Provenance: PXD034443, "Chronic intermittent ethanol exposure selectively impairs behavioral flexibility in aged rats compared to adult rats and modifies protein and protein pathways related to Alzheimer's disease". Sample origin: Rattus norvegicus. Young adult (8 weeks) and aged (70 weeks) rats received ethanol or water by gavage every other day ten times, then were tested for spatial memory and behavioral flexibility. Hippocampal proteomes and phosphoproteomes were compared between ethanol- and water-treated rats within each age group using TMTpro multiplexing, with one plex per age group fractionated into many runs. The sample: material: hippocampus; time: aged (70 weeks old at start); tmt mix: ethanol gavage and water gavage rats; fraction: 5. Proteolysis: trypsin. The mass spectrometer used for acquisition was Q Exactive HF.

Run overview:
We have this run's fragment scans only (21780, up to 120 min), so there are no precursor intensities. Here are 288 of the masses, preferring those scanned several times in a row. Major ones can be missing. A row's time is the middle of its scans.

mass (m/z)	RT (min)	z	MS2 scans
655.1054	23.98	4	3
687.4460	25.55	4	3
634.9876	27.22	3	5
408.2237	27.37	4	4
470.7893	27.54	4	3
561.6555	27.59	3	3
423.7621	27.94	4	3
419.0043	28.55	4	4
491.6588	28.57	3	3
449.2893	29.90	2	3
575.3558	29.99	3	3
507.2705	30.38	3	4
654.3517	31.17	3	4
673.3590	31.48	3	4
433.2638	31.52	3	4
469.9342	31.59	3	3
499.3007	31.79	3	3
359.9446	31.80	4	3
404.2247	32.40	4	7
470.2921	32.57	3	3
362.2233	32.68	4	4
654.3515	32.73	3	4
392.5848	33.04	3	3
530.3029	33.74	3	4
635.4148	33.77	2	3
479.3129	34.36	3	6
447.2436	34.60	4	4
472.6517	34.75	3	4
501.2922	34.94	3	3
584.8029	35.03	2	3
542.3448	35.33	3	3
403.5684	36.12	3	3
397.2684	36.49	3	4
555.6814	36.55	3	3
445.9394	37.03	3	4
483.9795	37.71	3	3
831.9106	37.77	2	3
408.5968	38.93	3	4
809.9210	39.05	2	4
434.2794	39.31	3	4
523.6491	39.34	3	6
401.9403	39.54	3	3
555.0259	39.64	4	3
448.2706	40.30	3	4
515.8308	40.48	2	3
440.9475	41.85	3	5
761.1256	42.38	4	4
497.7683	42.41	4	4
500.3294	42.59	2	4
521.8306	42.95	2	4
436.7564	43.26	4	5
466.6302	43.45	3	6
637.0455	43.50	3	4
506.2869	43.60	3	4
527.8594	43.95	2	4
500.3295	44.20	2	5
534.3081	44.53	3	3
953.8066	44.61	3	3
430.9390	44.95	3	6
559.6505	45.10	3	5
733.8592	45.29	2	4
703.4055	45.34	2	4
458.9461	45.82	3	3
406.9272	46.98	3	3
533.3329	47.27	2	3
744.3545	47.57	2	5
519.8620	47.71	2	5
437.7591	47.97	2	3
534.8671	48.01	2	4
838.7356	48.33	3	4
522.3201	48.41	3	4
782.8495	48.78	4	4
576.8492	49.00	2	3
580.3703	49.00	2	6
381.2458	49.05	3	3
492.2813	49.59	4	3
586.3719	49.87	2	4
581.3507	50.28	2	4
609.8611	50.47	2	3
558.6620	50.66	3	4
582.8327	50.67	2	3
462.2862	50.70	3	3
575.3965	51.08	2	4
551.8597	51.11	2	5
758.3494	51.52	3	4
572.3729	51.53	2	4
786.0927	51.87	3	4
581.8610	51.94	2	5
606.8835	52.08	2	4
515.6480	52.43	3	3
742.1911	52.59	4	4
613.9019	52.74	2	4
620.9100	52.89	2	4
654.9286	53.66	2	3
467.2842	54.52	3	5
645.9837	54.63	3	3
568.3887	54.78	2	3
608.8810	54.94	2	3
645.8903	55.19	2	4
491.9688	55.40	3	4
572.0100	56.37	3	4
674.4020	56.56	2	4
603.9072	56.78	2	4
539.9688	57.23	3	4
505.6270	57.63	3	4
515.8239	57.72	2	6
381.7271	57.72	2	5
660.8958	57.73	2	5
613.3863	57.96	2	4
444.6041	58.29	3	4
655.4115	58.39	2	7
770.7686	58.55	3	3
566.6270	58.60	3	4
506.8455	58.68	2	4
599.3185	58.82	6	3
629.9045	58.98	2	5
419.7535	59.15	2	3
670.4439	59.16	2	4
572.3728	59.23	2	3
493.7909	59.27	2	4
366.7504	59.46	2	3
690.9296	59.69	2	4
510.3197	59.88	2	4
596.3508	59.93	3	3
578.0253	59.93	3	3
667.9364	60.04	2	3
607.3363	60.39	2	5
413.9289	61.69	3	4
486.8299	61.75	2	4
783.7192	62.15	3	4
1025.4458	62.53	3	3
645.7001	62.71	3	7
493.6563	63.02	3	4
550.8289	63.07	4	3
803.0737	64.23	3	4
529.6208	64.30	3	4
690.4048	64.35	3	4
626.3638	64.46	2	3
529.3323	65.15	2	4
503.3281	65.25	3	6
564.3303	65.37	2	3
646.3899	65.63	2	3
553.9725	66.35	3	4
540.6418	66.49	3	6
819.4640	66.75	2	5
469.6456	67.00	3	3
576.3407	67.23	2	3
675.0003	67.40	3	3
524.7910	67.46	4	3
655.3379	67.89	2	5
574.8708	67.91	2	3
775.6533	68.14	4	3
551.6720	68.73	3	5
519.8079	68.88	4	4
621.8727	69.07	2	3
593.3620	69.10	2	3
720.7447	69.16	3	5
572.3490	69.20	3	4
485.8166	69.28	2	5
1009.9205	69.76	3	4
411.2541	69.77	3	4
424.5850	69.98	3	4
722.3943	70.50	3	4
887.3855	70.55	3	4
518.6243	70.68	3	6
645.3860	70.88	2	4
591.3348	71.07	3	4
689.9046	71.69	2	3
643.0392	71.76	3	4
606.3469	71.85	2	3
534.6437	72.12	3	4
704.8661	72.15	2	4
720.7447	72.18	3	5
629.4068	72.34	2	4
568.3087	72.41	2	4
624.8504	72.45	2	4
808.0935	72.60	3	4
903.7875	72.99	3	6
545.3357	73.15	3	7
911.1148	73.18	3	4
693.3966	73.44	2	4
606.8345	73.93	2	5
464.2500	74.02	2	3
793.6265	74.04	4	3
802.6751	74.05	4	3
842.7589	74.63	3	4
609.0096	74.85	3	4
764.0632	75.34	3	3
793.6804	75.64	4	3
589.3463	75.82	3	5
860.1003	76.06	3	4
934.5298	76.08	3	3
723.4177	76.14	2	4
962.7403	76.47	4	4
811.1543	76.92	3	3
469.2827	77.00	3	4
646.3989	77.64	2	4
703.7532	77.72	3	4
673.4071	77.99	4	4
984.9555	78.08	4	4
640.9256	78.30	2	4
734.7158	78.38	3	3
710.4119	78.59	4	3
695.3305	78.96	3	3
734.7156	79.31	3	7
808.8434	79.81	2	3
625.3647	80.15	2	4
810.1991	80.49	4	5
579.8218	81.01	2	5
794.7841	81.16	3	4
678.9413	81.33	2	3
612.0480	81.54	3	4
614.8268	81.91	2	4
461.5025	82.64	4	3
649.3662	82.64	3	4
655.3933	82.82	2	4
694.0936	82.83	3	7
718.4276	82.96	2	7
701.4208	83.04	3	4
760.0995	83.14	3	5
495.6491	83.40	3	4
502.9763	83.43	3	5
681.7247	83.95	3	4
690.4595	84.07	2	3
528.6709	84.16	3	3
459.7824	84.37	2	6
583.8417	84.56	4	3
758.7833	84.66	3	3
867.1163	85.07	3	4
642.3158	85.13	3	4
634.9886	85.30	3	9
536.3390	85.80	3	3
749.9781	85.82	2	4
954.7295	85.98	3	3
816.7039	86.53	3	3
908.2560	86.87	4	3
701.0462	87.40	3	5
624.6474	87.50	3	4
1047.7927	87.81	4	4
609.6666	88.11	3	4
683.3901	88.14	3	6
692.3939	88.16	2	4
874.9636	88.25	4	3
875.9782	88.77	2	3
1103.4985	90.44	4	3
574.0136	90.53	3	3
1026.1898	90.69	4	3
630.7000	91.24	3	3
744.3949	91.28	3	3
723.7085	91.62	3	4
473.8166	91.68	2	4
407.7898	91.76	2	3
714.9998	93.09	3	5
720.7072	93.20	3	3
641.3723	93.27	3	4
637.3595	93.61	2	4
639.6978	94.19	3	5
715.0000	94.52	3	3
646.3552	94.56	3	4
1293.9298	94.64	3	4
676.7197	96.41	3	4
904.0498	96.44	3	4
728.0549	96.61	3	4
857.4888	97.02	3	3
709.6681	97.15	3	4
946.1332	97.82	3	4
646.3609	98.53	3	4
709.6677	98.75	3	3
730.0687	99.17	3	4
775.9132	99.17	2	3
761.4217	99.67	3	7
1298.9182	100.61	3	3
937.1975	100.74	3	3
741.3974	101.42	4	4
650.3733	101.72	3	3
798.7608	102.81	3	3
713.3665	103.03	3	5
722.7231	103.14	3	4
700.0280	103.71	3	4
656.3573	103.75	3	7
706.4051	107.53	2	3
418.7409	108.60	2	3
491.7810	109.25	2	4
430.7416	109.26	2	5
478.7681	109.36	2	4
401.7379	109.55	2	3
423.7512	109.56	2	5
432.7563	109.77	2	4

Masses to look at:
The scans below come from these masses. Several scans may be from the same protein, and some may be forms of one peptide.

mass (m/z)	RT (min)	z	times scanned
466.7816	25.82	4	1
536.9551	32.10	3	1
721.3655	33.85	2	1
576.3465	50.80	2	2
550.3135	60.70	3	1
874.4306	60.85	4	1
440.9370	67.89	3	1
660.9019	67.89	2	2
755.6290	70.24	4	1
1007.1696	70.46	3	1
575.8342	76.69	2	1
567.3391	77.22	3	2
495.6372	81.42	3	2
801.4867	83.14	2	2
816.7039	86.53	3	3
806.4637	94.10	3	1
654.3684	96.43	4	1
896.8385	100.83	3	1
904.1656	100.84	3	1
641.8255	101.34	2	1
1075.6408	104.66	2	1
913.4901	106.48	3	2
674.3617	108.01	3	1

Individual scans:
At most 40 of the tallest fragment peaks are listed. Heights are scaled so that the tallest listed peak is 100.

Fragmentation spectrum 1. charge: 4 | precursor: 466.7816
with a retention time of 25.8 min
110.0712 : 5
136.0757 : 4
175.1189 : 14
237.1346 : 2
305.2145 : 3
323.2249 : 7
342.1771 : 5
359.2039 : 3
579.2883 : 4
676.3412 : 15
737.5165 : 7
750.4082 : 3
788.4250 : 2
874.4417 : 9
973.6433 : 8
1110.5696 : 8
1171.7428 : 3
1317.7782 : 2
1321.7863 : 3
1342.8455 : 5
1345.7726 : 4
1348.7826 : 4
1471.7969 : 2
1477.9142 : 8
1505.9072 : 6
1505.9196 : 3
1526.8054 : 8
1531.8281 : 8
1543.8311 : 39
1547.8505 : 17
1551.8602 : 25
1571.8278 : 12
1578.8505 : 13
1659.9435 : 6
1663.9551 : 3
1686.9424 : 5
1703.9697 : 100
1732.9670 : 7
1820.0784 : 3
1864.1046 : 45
Explained peaks:
  175.1189 y1
  359.2039 y3
  579.2883 y5
  676.3412 y6
  874.4417 y8
  737.5165 b1
  1342.8455 b7
  1505.9072 b8
  342.1771 y3-17
  1110.5696 y10-17
  973.6433 b3-17
  1171.7428 b5-17
  1477.9142 a8
  1864.1046 parent
  136.0757 imm(Y)
  305.2145 intact tag
Candidate sequences:
1. (+304.21)-K(+304.21)PRPTPGYP(+15.99)AR 75%
2. other 25%
Source protein: MIA SH3 domain ER export factor 3 (Mia3, A0ABK0LMS4), if the peptide is right

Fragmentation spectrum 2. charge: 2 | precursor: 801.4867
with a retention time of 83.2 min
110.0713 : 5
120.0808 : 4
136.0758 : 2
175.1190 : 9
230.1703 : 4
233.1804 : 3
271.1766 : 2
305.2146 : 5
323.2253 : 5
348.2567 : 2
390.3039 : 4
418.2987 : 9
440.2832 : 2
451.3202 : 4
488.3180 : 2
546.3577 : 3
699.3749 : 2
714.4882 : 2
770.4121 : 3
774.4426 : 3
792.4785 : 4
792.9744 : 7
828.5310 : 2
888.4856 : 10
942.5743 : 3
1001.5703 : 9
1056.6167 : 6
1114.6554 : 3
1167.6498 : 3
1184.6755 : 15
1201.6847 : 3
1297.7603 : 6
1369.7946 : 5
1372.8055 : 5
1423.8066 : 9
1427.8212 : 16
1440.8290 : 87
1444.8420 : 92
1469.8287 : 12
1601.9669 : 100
Explained peaks:
  175.1190 y1
  488.3180 y4
  714.4882 y6
  828.5310 y7
  942.5743 y8
  1056.6167 y9
  1184.6755 y10
  418.2987 b1
  546.3577 b2
  774.4426 b4
  888.4856 b5
  1001.5703 b6
  1114.6554 b7
  1201.6847 b8
  271.1766 y2-17
  1167.6498 y10-17
  390.3039 a1
  792.4785 parent-18^2
  792.9744 parent-17^2
  1601.9669 parent
  305.2146 intact tag
Candidate sequences:
1. (+304.21)-LQNNNLLSIIR 99%
Source protein: Serine/threonine-protein phosphatase 2B catalytic subunit beta isoform (Ppp3cb, P20651)

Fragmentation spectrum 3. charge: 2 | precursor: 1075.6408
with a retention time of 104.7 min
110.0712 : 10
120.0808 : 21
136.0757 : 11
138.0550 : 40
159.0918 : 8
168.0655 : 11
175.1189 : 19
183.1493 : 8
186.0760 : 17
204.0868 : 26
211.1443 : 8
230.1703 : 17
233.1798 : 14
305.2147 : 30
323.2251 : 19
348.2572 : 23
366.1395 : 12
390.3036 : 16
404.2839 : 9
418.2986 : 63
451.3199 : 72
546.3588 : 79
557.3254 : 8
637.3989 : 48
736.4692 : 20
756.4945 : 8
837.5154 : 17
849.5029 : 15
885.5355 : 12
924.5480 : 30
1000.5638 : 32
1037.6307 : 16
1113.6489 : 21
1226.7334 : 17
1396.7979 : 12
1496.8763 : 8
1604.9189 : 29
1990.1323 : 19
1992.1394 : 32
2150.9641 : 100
Explained peaks:
  451.3199 y1
  637.3989 y2
  736.4692 y3
  837.5154 y4
  924.5480 y5
  1037.6307 y6
  1604.9189 y11
  418.2986 b1
  546.3588 b2
  756.4945 b4
  885.5355 b5
  1000.5638 b6
  1113.6489 b7
  1226.7334 b8
  1396.7979 b10-18
  390.3036 a1
  183.1493 internal PL-28
  211.1443 internal PL
  159.0918 imm(W)
  305.2147 intact tag
Candidate sequences:
1. (+304.21)-IQPLEDIISTVWK(+304.21) 99%
Source protein: Transcriptional regulator ATRX (Atrx, A0A8I6GFB1)

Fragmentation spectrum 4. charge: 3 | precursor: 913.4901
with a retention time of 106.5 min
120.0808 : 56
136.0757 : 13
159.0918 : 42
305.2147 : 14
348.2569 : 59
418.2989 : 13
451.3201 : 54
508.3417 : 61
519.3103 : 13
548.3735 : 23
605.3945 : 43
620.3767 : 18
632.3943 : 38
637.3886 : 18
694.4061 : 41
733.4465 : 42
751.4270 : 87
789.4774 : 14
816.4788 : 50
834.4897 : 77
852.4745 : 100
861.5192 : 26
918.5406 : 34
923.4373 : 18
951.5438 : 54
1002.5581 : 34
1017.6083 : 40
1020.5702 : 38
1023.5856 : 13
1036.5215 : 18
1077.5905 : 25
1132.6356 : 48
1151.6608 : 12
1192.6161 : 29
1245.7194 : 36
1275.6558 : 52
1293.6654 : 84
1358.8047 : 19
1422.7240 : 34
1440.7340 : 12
Explained peaks:
  451.3201 y1
  508.3417 y2
  637.3886 y3
  694.4061 y4
  751.4270 y5
  852.4745 y6
  951.5438 y7
  1151.6608 y9
  519.3103 b2
  632.3943 b3
  733.4465 b4
  834.4897 b5
  1020.5702 b6
  1077.5905 b7
  1192.6161 b8
  1293.6654 b9
  1440.7340 b10
  816.4788 b5-18
  1002.5581 b6-18
  1275.6558 b9-18
  1422.7240 b10-18
  120.0808 imm(F)
  159.0918 imm(W)
  305.2147 intact tag
Candidate sequences:
1. (+304.21)-DVLTTWGDTFFSIVTGGEGK(+304.21) 99%
Source protein: MIA SH3 domain ER export factor 3 (Mia3, A0ABK0LMS4)

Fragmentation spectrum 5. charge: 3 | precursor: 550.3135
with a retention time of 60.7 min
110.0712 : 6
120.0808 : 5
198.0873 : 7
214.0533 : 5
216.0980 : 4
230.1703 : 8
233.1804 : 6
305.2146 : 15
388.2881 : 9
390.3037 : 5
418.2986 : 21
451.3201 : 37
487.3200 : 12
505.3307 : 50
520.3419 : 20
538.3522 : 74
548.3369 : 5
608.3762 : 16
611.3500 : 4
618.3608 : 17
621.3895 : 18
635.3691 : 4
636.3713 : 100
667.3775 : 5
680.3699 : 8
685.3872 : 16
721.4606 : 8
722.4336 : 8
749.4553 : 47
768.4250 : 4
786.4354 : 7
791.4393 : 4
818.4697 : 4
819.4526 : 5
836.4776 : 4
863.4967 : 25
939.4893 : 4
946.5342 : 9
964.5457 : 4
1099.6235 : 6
Explained peaks:
  451.3201 y1
  538.3522 y2
  685.3872 y3
  786.4354 y4
  418.2986 b1
  505.3307 b2
  636.3713 b3
  749.4553 b4
  863.4967 b5
  964.5457 b6
  520.3419 y2-18
  621.3895 y3-64
  667.3775 y3-18
  722.4336 y4-64
  768.4250 y4-18
  836.4776 y5-64
  487.3200 b2-18
  618.3608 b3-18
  946.5342 b6-18
  390.3037 a1
  608.3762 a3
  721.4606 a4
  198.0873 internal NT-18
  216.0980 internal NT
  305.2146 intact tag
Candidate sequences:
1. (+304.21)-LSMINTM(+15.99)SK(+304.21) 99%
Source protein: Endophilin-A1 (Sh3gl2, O35179)

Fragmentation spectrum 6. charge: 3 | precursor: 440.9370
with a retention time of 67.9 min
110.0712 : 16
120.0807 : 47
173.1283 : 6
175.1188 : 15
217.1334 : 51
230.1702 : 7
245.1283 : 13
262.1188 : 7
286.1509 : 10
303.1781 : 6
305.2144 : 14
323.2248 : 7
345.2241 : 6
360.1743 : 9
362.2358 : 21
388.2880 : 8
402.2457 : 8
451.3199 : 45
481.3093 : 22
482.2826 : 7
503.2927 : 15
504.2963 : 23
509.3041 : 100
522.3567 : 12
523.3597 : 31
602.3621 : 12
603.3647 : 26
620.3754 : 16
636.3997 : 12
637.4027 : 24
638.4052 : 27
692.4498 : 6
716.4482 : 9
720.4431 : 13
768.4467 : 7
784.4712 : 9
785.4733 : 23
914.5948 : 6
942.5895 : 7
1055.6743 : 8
Explained peaks:
  175.1188 y1
  303.1781 y2
  402.2457 y3
  503.2927 y4
  602.3621 y5
  362.2358 b1
  509.3041 b2
  286.1509 y2-17
  481.3093 a2
  120.0807 imm(F)
  305.2144 intact tag
Candidate sequences:
1. (+304.21)-GFPLVTVQR 99%
Source protein: Leucyl-cystinyl aminopeptidase (Lnpep, P97629)

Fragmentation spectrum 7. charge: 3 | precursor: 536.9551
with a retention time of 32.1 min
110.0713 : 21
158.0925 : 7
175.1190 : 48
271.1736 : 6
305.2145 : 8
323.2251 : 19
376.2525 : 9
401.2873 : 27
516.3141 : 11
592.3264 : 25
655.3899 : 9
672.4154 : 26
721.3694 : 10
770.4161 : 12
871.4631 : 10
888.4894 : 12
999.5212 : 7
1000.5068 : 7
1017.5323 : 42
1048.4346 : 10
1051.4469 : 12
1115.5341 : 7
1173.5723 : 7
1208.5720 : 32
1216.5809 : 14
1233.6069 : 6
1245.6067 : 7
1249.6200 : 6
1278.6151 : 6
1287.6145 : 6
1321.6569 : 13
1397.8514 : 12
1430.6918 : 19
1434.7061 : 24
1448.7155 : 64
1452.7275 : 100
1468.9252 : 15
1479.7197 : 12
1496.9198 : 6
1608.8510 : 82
Explained peaks:
  175.1190 y1
  401.2873 y3
  516.3141 y4
  672.4154 y5
  888.4894 y7
  1017.5323 y8
  1233.6069 y10
  376.2525 b1
  592.3264 b3
  721.3694 b4
  1208.5720 b8
  1321.6569 b9
  158.0925 y1-17
  271.1736 y2-17
  655.3899 y5-17
  770.4161 y6-17
  871.4631 y7-17
  999.5212 y8-18
  1000.5068 y8-17
  1115.5341 y9-17
  1216.5809 y10-17
  1608.8510 parent
  305.2145 intact tag
Candidate sequences:
1. (+304.21)-ATDETDRDIIR 99%
Source protein: Microtubule-actin cross-linking factor 1 (Macf1, D3ZHV2)

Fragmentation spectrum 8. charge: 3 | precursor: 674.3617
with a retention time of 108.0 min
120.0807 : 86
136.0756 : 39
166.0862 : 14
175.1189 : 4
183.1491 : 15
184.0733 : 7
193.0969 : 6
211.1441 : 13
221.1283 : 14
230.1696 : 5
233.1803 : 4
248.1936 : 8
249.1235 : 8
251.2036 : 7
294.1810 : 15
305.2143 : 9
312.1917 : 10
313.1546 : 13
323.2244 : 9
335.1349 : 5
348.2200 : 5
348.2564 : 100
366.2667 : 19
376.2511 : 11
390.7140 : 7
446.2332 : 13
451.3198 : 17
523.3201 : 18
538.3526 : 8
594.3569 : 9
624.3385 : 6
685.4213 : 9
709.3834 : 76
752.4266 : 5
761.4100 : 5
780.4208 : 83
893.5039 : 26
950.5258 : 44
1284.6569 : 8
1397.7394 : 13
Explained peaks:
  166.0862 y1
  313.1546 y2
  624.3385 y5
  376.2511 b1
  523.3201 b2
  594.3569 b3
  709.3834 b4
  780.4208 b5
  893.5039 b6
  950.5258 b7
  1284.6569 b10
  1397.7394 b11
  348.2564 a1
  752.4266 a5
  183.1491 internal LP-28
  211.1441 internal LP
  221.1283 internal TF-28
  249.1235 internal TF
  294.1810 internal PLT-18
  312.1917 internal PLT
  335.1349 internal YGN
  120.0807 imm(F)
  136.0756 imm(Y)
  305.2143 intact tag
Candidate sequences:
1. (+304.21)-AFADALGYGNLPLTFF 99%
Source protein: SH3 domain-binding protein 4 (Sh3bp4, Q9JJS5)

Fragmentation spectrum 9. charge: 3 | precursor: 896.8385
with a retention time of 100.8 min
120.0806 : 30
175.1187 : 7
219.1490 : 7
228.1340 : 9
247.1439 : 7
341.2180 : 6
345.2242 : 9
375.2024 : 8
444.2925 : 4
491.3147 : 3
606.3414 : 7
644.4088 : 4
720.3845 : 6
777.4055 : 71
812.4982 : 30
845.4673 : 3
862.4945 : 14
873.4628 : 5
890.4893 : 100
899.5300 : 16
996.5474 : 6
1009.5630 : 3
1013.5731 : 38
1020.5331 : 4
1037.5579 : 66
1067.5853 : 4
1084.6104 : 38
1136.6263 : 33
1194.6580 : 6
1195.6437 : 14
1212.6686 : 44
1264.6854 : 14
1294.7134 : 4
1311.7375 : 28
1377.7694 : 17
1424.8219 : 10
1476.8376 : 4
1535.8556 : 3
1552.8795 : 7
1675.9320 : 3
Explained peaks:
  175.1187 y1
  345.2242 y3
  444.2925 y4
  644.4088 y6
  812.4982 y8
  899.5300 y9
  1013.5731 y10
  1084.6104 y11
  1212.6686 y12
  1311.7375 y13
  1424.8219 y14
  1552.8795 y15
  491.3147 b2
  606.3414 b3
  720.3845 b4
  777.4055 b5
  890.4893 b6
  1037.5579 b7
  1136.6263 b8
  1264.6854 b9
  1377.7694 b10
  1476.8376 b11
  1675.9320 b13
  996.5474 y10-17
  1067.5853 y11-17
  1194.6580 y12-18
  1195.6437 y12-17
  1294.7134 y13-17
  1535.8556 y15-17
  873.4628 b6-17
  1020.5331 b7-17
  862.4945 a6
  1009.5630 a7
  219.1490 internal FV-28
  228.1340 internal VQ
  247.1439 internal FV
  341.2180 internal VQL
  375.2024 internal FVQ
  120.0806 imm(F)
Candidate sequences:
1. (+304.21)-SVDNGIFVQLVQANSPASLVGLR 99%
Source protein: Syntenin-1 (Sdcbp, Q9JI92)

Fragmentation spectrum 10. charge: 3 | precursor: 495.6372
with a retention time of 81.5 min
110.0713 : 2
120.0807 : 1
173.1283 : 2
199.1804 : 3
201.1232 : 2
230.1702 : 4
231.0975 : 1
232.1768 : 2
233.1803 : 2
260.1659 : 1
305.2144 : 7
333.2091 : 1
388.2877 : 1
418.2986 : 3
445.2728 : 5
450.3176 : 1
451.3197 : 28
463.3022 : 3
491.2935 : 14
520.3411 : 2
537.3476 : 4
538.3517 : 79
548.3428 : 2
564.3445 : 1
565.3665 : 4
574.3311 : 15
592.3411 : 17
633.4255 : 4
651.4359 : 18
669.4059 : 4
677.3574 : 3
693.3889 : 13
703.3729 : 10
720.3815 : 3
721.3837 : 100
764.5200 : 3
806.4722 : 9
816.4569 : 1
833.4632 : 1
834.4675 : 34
Explained peaks:
  451.3197 y1
  538.3517 y2
  651.4359 y3
  764.5200 y4
  491.2935 b1
  592.3411 b2
  721.3837 b3
  834.4675 b4
  520.3411 y2-18
  633.4255 y3-18
  574.3311 b2-18
  703.3729 b3-18
  816.4569 b4-18
  463.3022 a1
  564.3445 a2
  693.3889 a3
  806.4722 a4
  173.1283 internal LS-28
  201.1232 internal LS
  231.0975 internal TE
  305.2144 intact tag
Candidate sequences:
1. (+304.21)-WTELLSK(+304.21) 99%
Source protein: Microtubule-actin cross-linking factor 1 (Macf1, D3ZHV2)

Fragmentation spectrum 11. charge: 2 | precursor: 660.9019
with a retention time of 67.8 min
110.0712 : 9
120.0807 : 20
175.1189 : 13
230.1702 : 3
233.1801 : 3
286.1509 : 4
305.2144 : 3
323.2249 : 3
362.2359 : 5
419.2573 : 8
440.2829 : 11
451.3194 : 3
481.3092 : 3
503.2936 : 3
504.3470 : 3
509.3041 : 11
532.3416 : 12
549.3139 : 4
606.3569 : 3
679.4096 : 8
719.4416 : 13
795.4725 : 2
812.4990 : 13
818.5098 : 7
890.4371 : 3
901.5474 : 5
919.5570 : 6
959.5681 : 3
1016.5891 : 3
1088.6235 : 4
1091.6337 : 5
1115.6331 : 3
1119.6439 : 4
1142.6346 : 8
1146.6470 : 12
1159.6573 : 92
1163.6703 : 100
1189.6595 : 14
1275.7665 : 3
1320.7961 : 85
Same neutral mass as scan 6, in a different charge state and at about the same time. Recurring here: scan 6's b1, b2, y1 and y4.
Explained peaks:
  175.1189 y1
  503.2936 y4
  812.4990 y7
  959.5681 y8
  362.2359 b1
  509.3041 b2
  606.3569 b3
  719.4416 b4
  818.5098 b5
  919.5570 b6
  286.1509 y2-17
  795.4725 y7-17
  901.5474 b6-18
  481.3092 a2
  1320.7961 parent
  120.0807 imm(F)
  305.2144 intact tag
Candidate sequences:
1. (+304.21)-GFPLVTVQR 99%
Source protein: Leucyl-cystinyl aminopeptidase (Lnpep, P97629)

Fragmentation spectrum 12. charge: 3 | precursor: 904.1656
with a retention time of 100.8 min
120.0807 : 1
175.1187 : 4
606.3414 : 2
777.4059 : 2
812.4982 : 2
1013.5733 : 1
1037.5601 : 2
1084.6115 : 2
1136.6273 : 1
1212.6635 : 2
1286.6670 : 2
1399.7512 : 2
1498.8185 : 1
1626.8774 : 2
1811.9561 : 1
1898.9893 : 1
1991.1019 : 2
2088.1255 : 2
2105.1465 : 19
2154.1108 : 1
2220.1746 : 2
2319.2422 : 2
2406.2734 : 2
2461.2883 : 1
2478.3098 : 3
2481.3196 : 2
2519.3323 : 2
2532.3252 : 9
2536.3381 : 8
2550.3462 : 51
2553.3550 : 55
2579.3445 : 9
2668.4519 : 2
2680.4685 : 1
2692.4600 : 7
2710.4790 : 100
Explained peaks: none made
Candidate sequences: none found

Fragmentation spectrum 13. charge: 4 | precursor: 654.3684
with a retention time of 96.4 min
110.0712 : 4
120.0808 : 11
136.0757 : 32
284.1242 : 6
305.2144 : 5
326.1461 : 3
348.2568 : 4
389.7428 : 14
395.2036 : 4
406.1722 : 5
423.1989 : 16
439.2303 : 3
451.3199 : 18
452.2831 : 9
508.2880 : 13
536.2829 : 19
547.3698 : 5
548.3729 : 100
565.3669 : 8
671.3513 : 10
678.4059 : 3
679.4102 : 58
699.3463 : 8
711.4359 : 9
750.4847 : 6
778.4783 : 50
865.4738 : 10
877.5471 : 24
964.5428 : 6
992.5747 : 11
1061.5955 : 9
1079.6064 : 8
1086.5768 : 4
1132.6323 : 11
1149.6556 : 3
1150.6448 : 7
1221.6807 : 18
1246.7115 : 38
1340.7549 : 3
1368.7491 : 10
Explained peaks:
  451.3199 y1
  548.3729 y2
  711.4359 y3
  1149.6556 y8
  1246.7115 y9
  452.2831 b1
  565.3669 b2
  679.4102 b3
  778.4783 b4
  877.5471 b5
  992.5747 b6
  1079.6064 b7
  1150.6448 b8
  1221.6807 b9
  1368.7491 b10
  1061.5955 b7-18
  1132.6323 b8-18
  750.4847 a4
  1340.7549 a10
  326.1461 internal PGGN
  423.1989 internal PPGGN
  439.2303 internal PGGNL
  536.2829 internal PPGGNL
  120.0808 imm(F)
  136.0757 imm(Y)
  305.2144 intact tag
Candidate sequences:
1. (+304.21)-FLNVVDSAAFPPGGNLYPK(+304.21) 99%
Source protein: Syntenin-1 (Sdcbp, Q9JI92)

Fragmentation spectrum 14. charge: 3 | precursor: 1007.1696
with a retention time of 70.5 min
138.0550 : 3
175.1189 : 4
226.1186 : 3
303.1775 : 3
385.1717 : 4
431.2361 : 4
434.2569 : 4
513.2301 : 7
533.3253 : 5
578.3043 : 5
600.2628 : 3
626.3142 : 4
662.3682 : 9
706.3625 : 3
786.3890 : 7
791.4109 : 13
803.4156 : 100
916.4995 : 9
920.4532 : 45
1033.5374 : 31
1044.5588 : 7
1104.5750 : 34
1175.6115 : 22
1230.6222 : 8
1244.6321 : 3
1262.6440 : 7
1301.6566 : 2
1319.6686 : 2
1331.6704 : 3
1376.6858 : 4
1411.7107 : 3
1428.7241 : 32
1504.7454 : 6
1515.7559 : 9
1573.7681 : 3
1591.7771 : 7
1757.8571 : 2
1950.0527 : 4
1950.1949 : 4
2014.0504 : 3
Explained peaks:
  175.1189 y1
  303.1775 y2
  431.2361 y3
  578.3043 y4
  706.3625 y5
  803.4156 y6
  916.4995 y7
  1044.5588 y8
  1230.6222 y10
  1331.6704 y11
  1428.7241 y12
  1515.7559 y13
  1757.8571 y16
  434.2569 b1
  533.3253 b2
  662.3682 b3
  791.4109 b4
  920.4532 b5
  1033.5374 b6
  1104.5750 b7
  1175.6115 b8
  1262.6440 b9
  1319.6686 b10
  1376.6858 b11
  1504.7454 b12
  1591.7771 b13
  786.3890 y6-17
  1244.6321 b9-18
  1301.6566 b10-18
  1573.7681 b13-18
  226.1186 internal PQ
  385.1717 internal PTGE
  513.2301 internal PTGEQ
  626.3142 internal PTGEQI
Candidate sequences:
1. (+304.21)-EVEEELAASGGQSPTGEQIPQFQQR 99%
Source protein: Microtubule-actin cross-linking factor 1 (Macf1, D3ZHV2)

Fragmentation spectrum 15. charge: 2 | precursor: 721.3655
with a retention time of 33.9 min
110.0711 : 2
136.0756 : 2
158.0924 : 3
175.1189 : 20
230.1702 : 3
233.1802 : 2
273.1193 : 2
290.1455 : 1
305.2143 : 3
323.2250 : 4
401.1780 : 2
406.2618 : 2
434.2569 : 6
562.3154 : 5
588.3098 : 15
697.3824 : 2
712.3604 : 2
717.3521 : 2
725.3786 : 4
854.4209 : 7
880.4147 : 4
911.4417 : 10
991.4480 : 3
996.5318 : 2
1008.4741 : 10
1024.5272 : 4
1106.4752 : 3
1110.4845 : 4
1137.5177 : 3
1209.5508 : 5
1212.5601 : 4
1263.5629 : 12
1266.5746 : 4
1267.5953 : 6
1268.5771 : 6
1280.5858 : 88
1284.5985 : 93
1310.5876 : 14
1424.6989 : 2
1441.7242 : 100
Explained peaks:
  175.1189 y1
  290.1455 y2
  588.3098 y5
  717.3521 y6
  880.4147 y7
  1008.4741 y8
  434.2569 b1
  562.3154 b2
  725.3786 b3
  854.4209 b4
  911.4417 b5
  1024.5272 b6
  158.0924 y1-17
  273.1193 y2-17
  401.1780 y3-17
  991.4480 y8-17
  406.2618 a1
  697.3824 a3
  996.5318 a6
  712.3604 parent-18^2
  1441.7242 parent
  136.0756 imm(Y)
  305.2143 intact tag
Candidate sequences:
1. (+304.21)-EQYEGLQDR 99%
Source protein: Microtubule-actin cross-linking factor 1 (Macf1, D3ZHV2)

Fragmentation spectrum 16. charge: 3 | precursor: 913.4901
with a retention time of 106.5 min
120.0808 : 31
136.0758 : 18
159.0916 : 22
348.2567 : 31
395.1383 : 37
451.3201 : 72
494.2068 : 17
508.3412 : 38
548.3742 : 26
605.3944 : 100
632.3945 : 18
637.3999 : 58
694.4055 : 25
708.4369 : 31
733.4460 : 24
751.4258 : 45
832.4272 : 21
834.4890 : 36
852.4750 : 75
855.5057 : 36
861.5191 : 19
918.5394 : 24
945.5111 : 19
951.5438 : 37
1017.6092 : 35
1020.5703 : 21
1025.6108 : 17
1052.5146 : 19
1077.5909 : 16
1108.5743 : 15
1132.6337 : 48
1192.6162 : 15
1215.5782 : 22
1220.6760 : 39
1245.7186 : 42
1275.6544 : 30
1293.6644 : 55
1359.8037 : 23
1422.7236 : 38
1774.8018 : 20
The same precursor as scan 4 and at about the same time. The peaks in common include that scan's b8, b9, y1, y2, y4, y5, y6 and y7.
Explained peaks:
  451.3201 y1
  508.3412 y2
  694.4055 y4
  751.4258 y5
  852.4750 y6
  951.5438 y7
  632.3945 b3
  733.4460 b4
  834.4890 b5
  1020.5703 b6
  1077.5909 b7
  1192.6162 b8
  1293.6644 b9
  1275.6544 b9-18
  1422.7236 b10-18
  120.0808 imm(F)
  159.0916 imm(W)
Candidate sequences:
1. (+304.21)-DVLTTWGDTFFSIVTGGEGK(+304.21) 99%
Source protein: MIA SH3 domain ER export factor 3 (Mia3, A0ABK0LMS4)

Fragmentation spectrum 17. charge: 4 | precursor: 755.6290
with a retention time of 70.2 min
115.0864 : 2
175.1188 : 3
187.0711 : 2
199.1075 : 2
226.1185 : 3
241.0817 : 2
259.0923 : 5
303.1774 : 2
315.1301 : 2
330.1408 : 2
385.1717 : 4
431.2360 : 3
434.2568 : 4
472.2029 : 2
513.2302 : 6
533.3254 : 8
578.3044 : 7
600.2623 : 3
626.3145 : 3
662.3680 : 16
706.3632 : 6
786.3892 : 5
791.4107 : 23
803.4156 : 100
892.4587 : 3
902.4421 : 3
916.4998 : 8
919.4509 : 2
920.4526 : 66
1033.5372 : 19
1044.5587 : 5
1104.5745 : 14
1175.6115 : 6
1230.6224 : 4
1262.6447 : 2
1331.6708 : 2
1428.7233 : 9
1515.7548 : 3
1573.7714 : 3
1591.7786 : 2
Same neutral mass as scan 14, in a different charge state and at about the same time. The peaks in common include scan 14's y5, y6, y7, y8, y10, y11, y12 and y13.
Explained peaks:
  175.1188 y1
  303.1774 y2
  431.2360 y3
  578.3044 y4
  706.3632 y5
  803.4156 y6
  916.4998 y7
  1044.5587 y8
  1230.6224 y10
  1331.6708 y11
  1428.7233 y12
  1515.7548 y13
  434.2568 b1
  533.3254 b2
  662.3680 b3
  791.4107 b4
  920.4526 b5
  1033.5372 b6
  1104.5745 b7
  1175.6115 b8
  1262.6447 b9
  1591.7786 b13
  786.3892 y6-17
  902.4421 b5-18
  1573.7714 b13-18
  892.4587 a5
  187.0711 internal GE
  199.1075 internal PT
  226.1185 internal PQ
  241.0817 internal EE-18
  259.0923 internal EE
  315.1301 internal GEQ
  330.1408 internal SGGQ
  385.1717 internal PTGE
  513.2302 internal PTGEQ
  626.3145 internal PTGEQI
Candidate sequences:
1. (+304.21)-EVEEELAASGGQSPTGEQIPQFQQR 99%
Source protein: Microtubule-actin cross-linking factor 1 (Macf1, D3ZHV2)

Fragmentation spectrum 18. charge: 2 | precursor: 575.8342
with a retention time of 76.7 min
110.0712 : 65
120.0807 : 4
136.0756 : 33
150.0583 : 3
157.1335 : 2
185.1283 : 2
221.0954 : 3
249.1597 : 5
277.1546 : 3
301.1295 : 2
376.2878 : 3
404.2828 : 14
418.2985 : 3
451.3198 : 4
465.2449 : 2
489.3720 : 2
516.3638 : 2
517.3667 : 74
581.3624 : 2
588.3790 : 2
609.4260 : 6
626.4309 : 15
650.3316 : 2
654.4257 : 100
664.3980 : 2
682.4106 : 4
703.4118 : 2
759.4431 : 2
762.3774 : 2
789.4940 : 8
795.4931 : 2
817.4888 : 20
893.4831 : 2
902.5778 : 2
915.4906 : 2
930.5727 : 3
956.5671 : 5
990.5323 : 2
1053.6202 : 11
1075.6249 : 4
Explained peaks:
  150.0583 y1
  221.0954 y2
  404.2828 b1
  517.3667 b2
  654.4257 b3
  817.4888 b4
  930.5727 b5
  376.2878 a1
  489.3720 a2
  626.4309 a3
  789.4940 a4
  902.5778 a5
  157.1335 internal LA-28
  185.1283 internal LA
  249.1597 internal YL-28
  277.1546 internal YL
  301.1295 internal HY
  110.0712 imm(H)
  136.0756 imm(Y)
Candidate sequences:
1. (+304.21)-VLHYLAM 95%
Source protein: Rab3 GTPase-activating protein catalytic subunit (Fragments) (Rab3gap1, P69735)

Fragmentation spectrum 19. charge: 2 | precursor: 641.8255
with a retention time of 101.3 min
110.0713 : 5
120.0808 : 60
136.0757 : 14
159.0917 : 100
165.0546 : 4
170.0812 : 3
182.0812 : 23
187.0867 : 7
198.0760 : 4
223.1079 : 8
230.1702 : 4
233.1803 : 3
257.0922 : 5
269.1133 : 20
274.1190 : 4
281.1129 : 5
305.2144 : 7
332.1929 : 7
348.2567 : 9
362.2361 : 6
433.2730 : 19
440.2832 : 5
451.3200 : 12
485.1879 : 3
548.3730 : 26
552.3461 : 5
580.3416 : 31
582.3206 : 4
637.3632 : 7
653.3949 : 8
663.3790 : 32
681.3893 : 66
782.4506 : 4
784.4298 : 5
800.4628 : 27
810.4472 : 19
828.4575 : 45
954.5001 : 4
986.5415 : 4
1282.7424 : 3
Explained peaks:
  182.0812 y1
  269.1133 y2
  362.2361 b1
  433.2730 b2
  580.3416 b3
  681.3893 b4
  828.4575 b5
  663.3790 b4-18
  810.4472 b5-18
  552.3461 a3
  653.3949 a4
  800.4628 a5
  274.1190 internal WS
  120.0808 imm(F)
  136.0757 imm(Y)
  159.0917 imm(W)
  305.2144 intact tag
Candidate sequences:
1. (+304.21)-GAFTFWSY 99%
Source protein: Huntingtin-interacting protein 1-related protein (Hip1r, Q99PW9)

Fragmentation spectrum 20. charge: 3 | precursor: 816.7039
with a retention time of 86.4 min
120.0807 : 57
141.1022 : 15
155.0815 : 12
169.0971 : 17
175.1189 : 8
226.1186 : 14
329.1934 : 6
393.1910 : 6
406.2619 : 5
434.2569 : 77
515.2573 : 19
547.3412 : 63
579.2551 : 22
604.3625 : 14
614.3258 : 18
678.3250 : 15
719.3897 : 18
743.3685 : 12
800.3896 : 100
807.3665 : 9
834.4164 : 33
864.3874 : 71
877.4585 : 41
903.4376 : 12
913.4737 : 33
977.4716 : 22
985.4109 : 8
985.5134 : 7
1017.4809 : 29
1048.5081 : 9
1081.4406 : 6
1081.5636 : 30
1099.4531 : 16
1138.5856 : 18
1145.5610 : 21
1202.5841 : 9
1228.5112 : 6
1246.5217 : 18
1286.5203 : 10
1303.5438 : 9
Explained peaks:
  175.1189 y1
  393.1910 y3
  579.2551 y5
  678.3250 y6
  807.3665 y7
  864.3874 y8
  977.4716 y9
  1048.5081 y10
  1145.5610 y11
  1202.5841 y12
  434.2569 b1
  547.3412 b2
  604.3625 b3
  719.3897 b4
  834.4164 b5
  985.4109 b6
  1099.4531 b7
  1246.5217 b8
  1303.5438 b9
  329.1934 y3-64
  515.2573 y5-64
  614.3258 y6-64
  743.3685 y7-64
  800.3896 y8-64
  913.4737 y9-64
  1081.5636 y11-64
  1138.5856 y12-64
  1081.4406 b7-18
  1228.5112 b8-18
  1286.5203 b9-17
  406.2619 a1
  141.1022 internal PA-28
  155.0815 internal GP
  169.0971 internal PA
  226.1186 internal GPA
  120.0807 imm(F)
Candidate sequences:
1. (+304.21)-ELGDDC(+47.98)NFGPALGEVGEAM(+15.99)R 90%
Source protein: Endophilin-A1 (Sh3gl2, O35179)

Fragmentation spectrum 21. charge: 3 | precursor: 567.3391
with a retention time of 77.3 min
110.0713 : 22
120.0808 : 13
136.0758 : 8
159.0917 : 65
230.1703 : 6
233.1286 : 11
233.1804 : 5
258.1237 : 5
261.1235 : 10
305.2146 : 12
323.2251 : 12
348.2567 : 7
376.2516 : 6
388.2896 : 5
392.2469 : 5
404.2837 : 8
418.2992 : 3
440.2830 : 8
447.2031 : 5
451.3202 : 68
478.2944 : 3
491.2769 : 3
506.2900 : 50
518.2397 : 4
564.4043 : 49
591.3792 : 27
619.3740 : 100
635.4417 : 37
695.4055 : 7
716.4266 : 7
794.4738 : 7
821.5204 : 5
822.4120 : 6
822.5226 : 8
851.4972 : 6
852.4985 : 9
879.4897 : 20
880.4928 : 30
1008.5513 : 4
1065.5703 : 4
Explained peaks:
  451.3202 y1
  564.4043 y2
  635.4417 y3
  821.5204 y4
  392.2469 b1
  506.2900 b2
  619.3740 b3
  716.4266 b4
  879.4897 b5
  1065.5703 b6
  478.2944 a2
  591.3792 a3
  851.4972 a5
  233.1286 internal PY-28
  258.1237 internal WA
  261.1235 internal PY
  447.2031 internal PYW
  518.2397 internal PYWA
  136.0758 imm(Y)
  159.0917 imm(W)
  305.2146 intact tag
Candidate sequences:
1. (+304.21)-SNIPYWAIK(+304.21) 99%
Source protein: Cathepsin F (Ctsf, Q499S6)

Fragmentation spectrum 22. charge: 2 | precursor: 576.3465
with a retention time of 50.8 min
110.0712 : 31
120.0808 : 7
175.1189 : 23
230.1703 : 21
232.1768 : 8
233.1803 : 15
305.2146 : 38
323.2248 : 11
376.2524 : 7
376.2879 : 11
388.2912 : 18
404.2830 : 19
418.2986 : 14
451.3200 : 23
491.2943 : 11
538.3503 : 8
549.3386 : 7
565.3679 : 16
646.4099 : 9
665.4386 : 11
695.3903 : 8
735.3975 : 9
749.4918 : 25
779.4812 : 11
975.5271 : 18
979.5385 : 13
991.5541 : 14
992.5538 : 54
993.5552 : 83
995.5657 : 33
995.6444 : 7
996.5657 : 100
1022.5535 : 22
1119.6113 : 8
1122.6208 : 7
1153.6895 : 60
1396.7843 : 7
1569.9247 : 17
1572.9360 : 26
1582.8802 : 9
Explained peaks:
  175.1189 y1
  418.2986 b1
  565.3679 b2
  120.0808 imm(F)
  305.2146 intact tag
Candidate sequences:
1. (+304.21)-LFVNAQR 90%
Source protein: Rab3 GTPase-activating protein catalytic subunit (Fragments) (Rab3gap1, P69735)

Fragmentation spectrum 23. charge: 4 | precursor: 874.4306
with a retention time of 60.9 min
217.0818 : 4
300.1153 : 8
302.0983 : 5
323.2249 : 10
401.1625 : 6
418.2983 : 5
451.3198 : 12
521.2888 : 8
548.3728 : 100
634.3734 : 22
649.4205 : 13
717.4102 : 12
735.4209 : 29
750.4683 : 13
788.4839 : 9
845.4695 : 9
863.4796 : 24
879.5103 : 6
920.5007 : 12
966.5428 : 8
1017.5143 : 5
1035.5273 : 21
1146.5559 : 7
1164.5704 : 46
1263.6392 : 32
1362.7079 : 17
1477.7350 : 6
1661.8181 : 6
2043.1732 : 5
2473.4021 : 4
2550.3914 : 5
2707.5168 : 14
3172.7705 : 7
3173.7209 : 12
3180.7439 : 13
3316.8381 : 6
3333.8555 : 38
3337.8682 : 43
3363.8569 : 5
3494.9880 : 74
Explained peaks:
  451.3198 y1
  548.3728 y2
  649.4205 y3
  750.4683 y4
  879.5103 y5
  966.5428 y6
  521.2888 b2
  634.3734 b3
  735.4209 b4
  863.4796 b5
  920.5007 b6
  1035.5273 b7
  1164.5704 b8
  1263.6392 b9
  1362.7079 b10
  1477.7350 b11
  717.4102 b4-18
  845.4695 b5-18
  1017.5143 b7-18
  1146.5559 b8-18
  1661.8181 b13-18
  217.0818 internal DT
  302.0983 internal GDE
Candidate sequences:
1. (+304.21)-TDLTQGDEVVDTTSEAGETSSTSETTPK(+304.21) 99%
Source protein: E3 SUMO-protein ligase RanBP2 (Ranbp2, A0A8I5YC36)

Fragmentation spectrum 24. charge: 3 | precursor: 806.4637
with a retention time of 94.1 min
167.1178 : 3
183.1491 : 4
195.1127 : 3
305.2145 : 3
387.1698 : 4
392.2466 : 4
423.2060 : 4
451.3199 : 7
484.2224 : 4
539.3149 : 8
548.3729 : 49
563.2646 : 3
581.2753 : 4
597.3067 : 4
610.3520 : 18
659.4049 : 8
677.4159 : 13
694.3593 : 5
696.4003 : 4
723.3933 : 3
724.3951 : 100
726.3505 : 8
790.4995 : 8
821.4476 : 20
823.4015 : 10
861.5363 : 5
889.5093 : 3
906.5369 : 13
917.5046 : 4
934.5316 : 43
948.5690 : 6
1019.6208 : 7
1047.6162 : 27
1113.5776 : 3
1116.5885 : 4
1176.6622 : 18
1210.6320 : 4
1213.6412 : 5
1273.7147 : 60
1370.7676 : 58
Explained peaks:
  451.3199 y1
  548.3729 y2
  677.4159 y3
  790.4995 y4
  861.5363 y5
  948.5690 y6
  1176.6622 y8
  1273.7147 y9
  1370.7676 y10
  392.2466 b1
  539.3149 b2
  610.3520 b3
  724.3951 b4
  821.4476 b5
  934.5316 b6
  1047.6162 b7
  659.4049 y3-18
  917.5046 b6-17
  696.4003 a4
  906.5369 a6
  1019.6208 a7
  167.1178 internal PP-28
  195.1127 internal PP
  387.1698 internal PMSA
  423.2060 internal PPPM
  484.2224 internal PPMSA
  581.2753 internal PPPMSA
  597.3067 internal PPMSAI
  305.2145 intact tag
Candidate sequences:
1. (+304.21)-SFANPLLPPPMSAIEPK(+304.21) 99%
Source protein: Netrin receptor DCC (Dcc, Q63155)

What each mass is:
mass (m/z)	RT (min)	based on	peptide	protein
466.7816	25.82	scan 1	(+304.21)-K(+304.21)PRPTPGYP(+15.99)AR (uncertain)	Mia3, if the peptide is right
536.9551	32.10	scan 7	(+304.21)-ATDETDRDIIR	Macf1
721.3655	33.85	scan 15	(+304.21)-EQYEGLQDR	Macf1
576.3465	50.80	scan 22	(+304.21)-LFVNAQR	Rab3gap1
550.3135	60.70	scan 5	(+304.21)-LSMINTM(+15.99)SK(+304.21)	Sh3gl2
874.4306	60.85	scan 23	(+304.21)-TDLTQGDEVVDTTSEAGETSSTSETTPK(+304.21)	Ranbp2
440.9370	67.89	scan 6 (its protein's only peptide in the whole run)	(+304.21)-GFPLVTVQR	Lnpep (rests on one peptide)
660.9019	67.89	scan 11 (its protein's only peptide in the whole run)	(+304.21)-GFPLVTVQR	Lnpep (rests on one peptide)
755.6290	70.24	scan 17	(+304.21)-EVEEELAASGGQSPTGEQIPQFQQR	Macf1
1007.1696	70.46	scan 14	(+304.21)-EVEEELAASGGQSPTGEQIPQFQQR	Macf1
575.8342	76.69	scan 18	(+304.21)-VLHYLAM	Rab3gap1
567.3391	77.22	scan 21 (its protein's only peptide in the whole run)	(+304.21)-SNIPYWAIK(+304.21)	Ctsf (rests on one peptide)
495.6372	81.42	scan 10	(+304.21)-WTELLSK(+304.21)	Macf1
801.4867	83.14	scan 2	(+304.21)-LQNNNLLSIIR	Ppp3cb
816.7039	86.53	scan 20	(+304.21)-ELGDDC(+47.98)NFGPALGEVGEAM(+15.99)R	Sh3gl2
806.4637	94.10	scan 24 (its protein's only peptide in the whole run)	(+304.21)-SFANPLLPPPMSAIEPK(+304.21)	Dcc (rests on one peptide)
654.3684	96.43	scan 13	(+304.21)-FLNVVDSAAFPPGGNLYPK(+304.21)	Sdcbp
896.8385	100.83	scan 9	(+304.21)-SVDNGIFVQLVQANSPASLVGLR	Sdcbp
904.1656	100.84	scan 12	unlabelled	-
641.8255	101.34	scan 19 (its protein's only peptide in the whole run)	(+304.21)-GAFTFWSY	Hip1r (rests on one peptide)
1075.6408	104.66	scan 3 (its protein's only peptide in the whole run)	(+304.21)-IQPLEDIISTVWK(+304.21)	Atrx (rests on one peptide)
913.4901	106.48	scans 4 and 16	(+304.21)-DVLTTWGDTFFSIVTGGEGK(+304.21)	Mia3
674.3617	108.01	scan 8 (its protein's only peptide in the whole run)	(+304.21)-AFADALGYGNLPLTFF	Sh3bp4 (rests on one peptide)

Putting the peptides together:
- Scans 5 and 20: 2 peptides of Endophilin-A1 (Sh3gl2, O35179). These scans cover residues 68-76 and 103-122 of its 352 residues.
- Scans 7, 10, 14, 15 and 17: 4 peptides of Microtubule-actin cross-linking factor 1 (Macf1, D3ZHV2). These scans cover residues 1641-1649, 3367-3373, 3622-3646 and 4226-4236 of its 5430 residues.
- Scans 9 and 13: 2 peptides of Syntenin-1 (Sdcbp, Q9JI92). These scans cover residues 32-50 and 133-155 of its 300 residues.
- Scans 18 and 22: 2 peptides of Rab3 GTPase-activating protein catalytic subunit (Fragments) (Rab3gap1, P69735). These scans cover residues 558-564 and 691-697 of its 775 residues.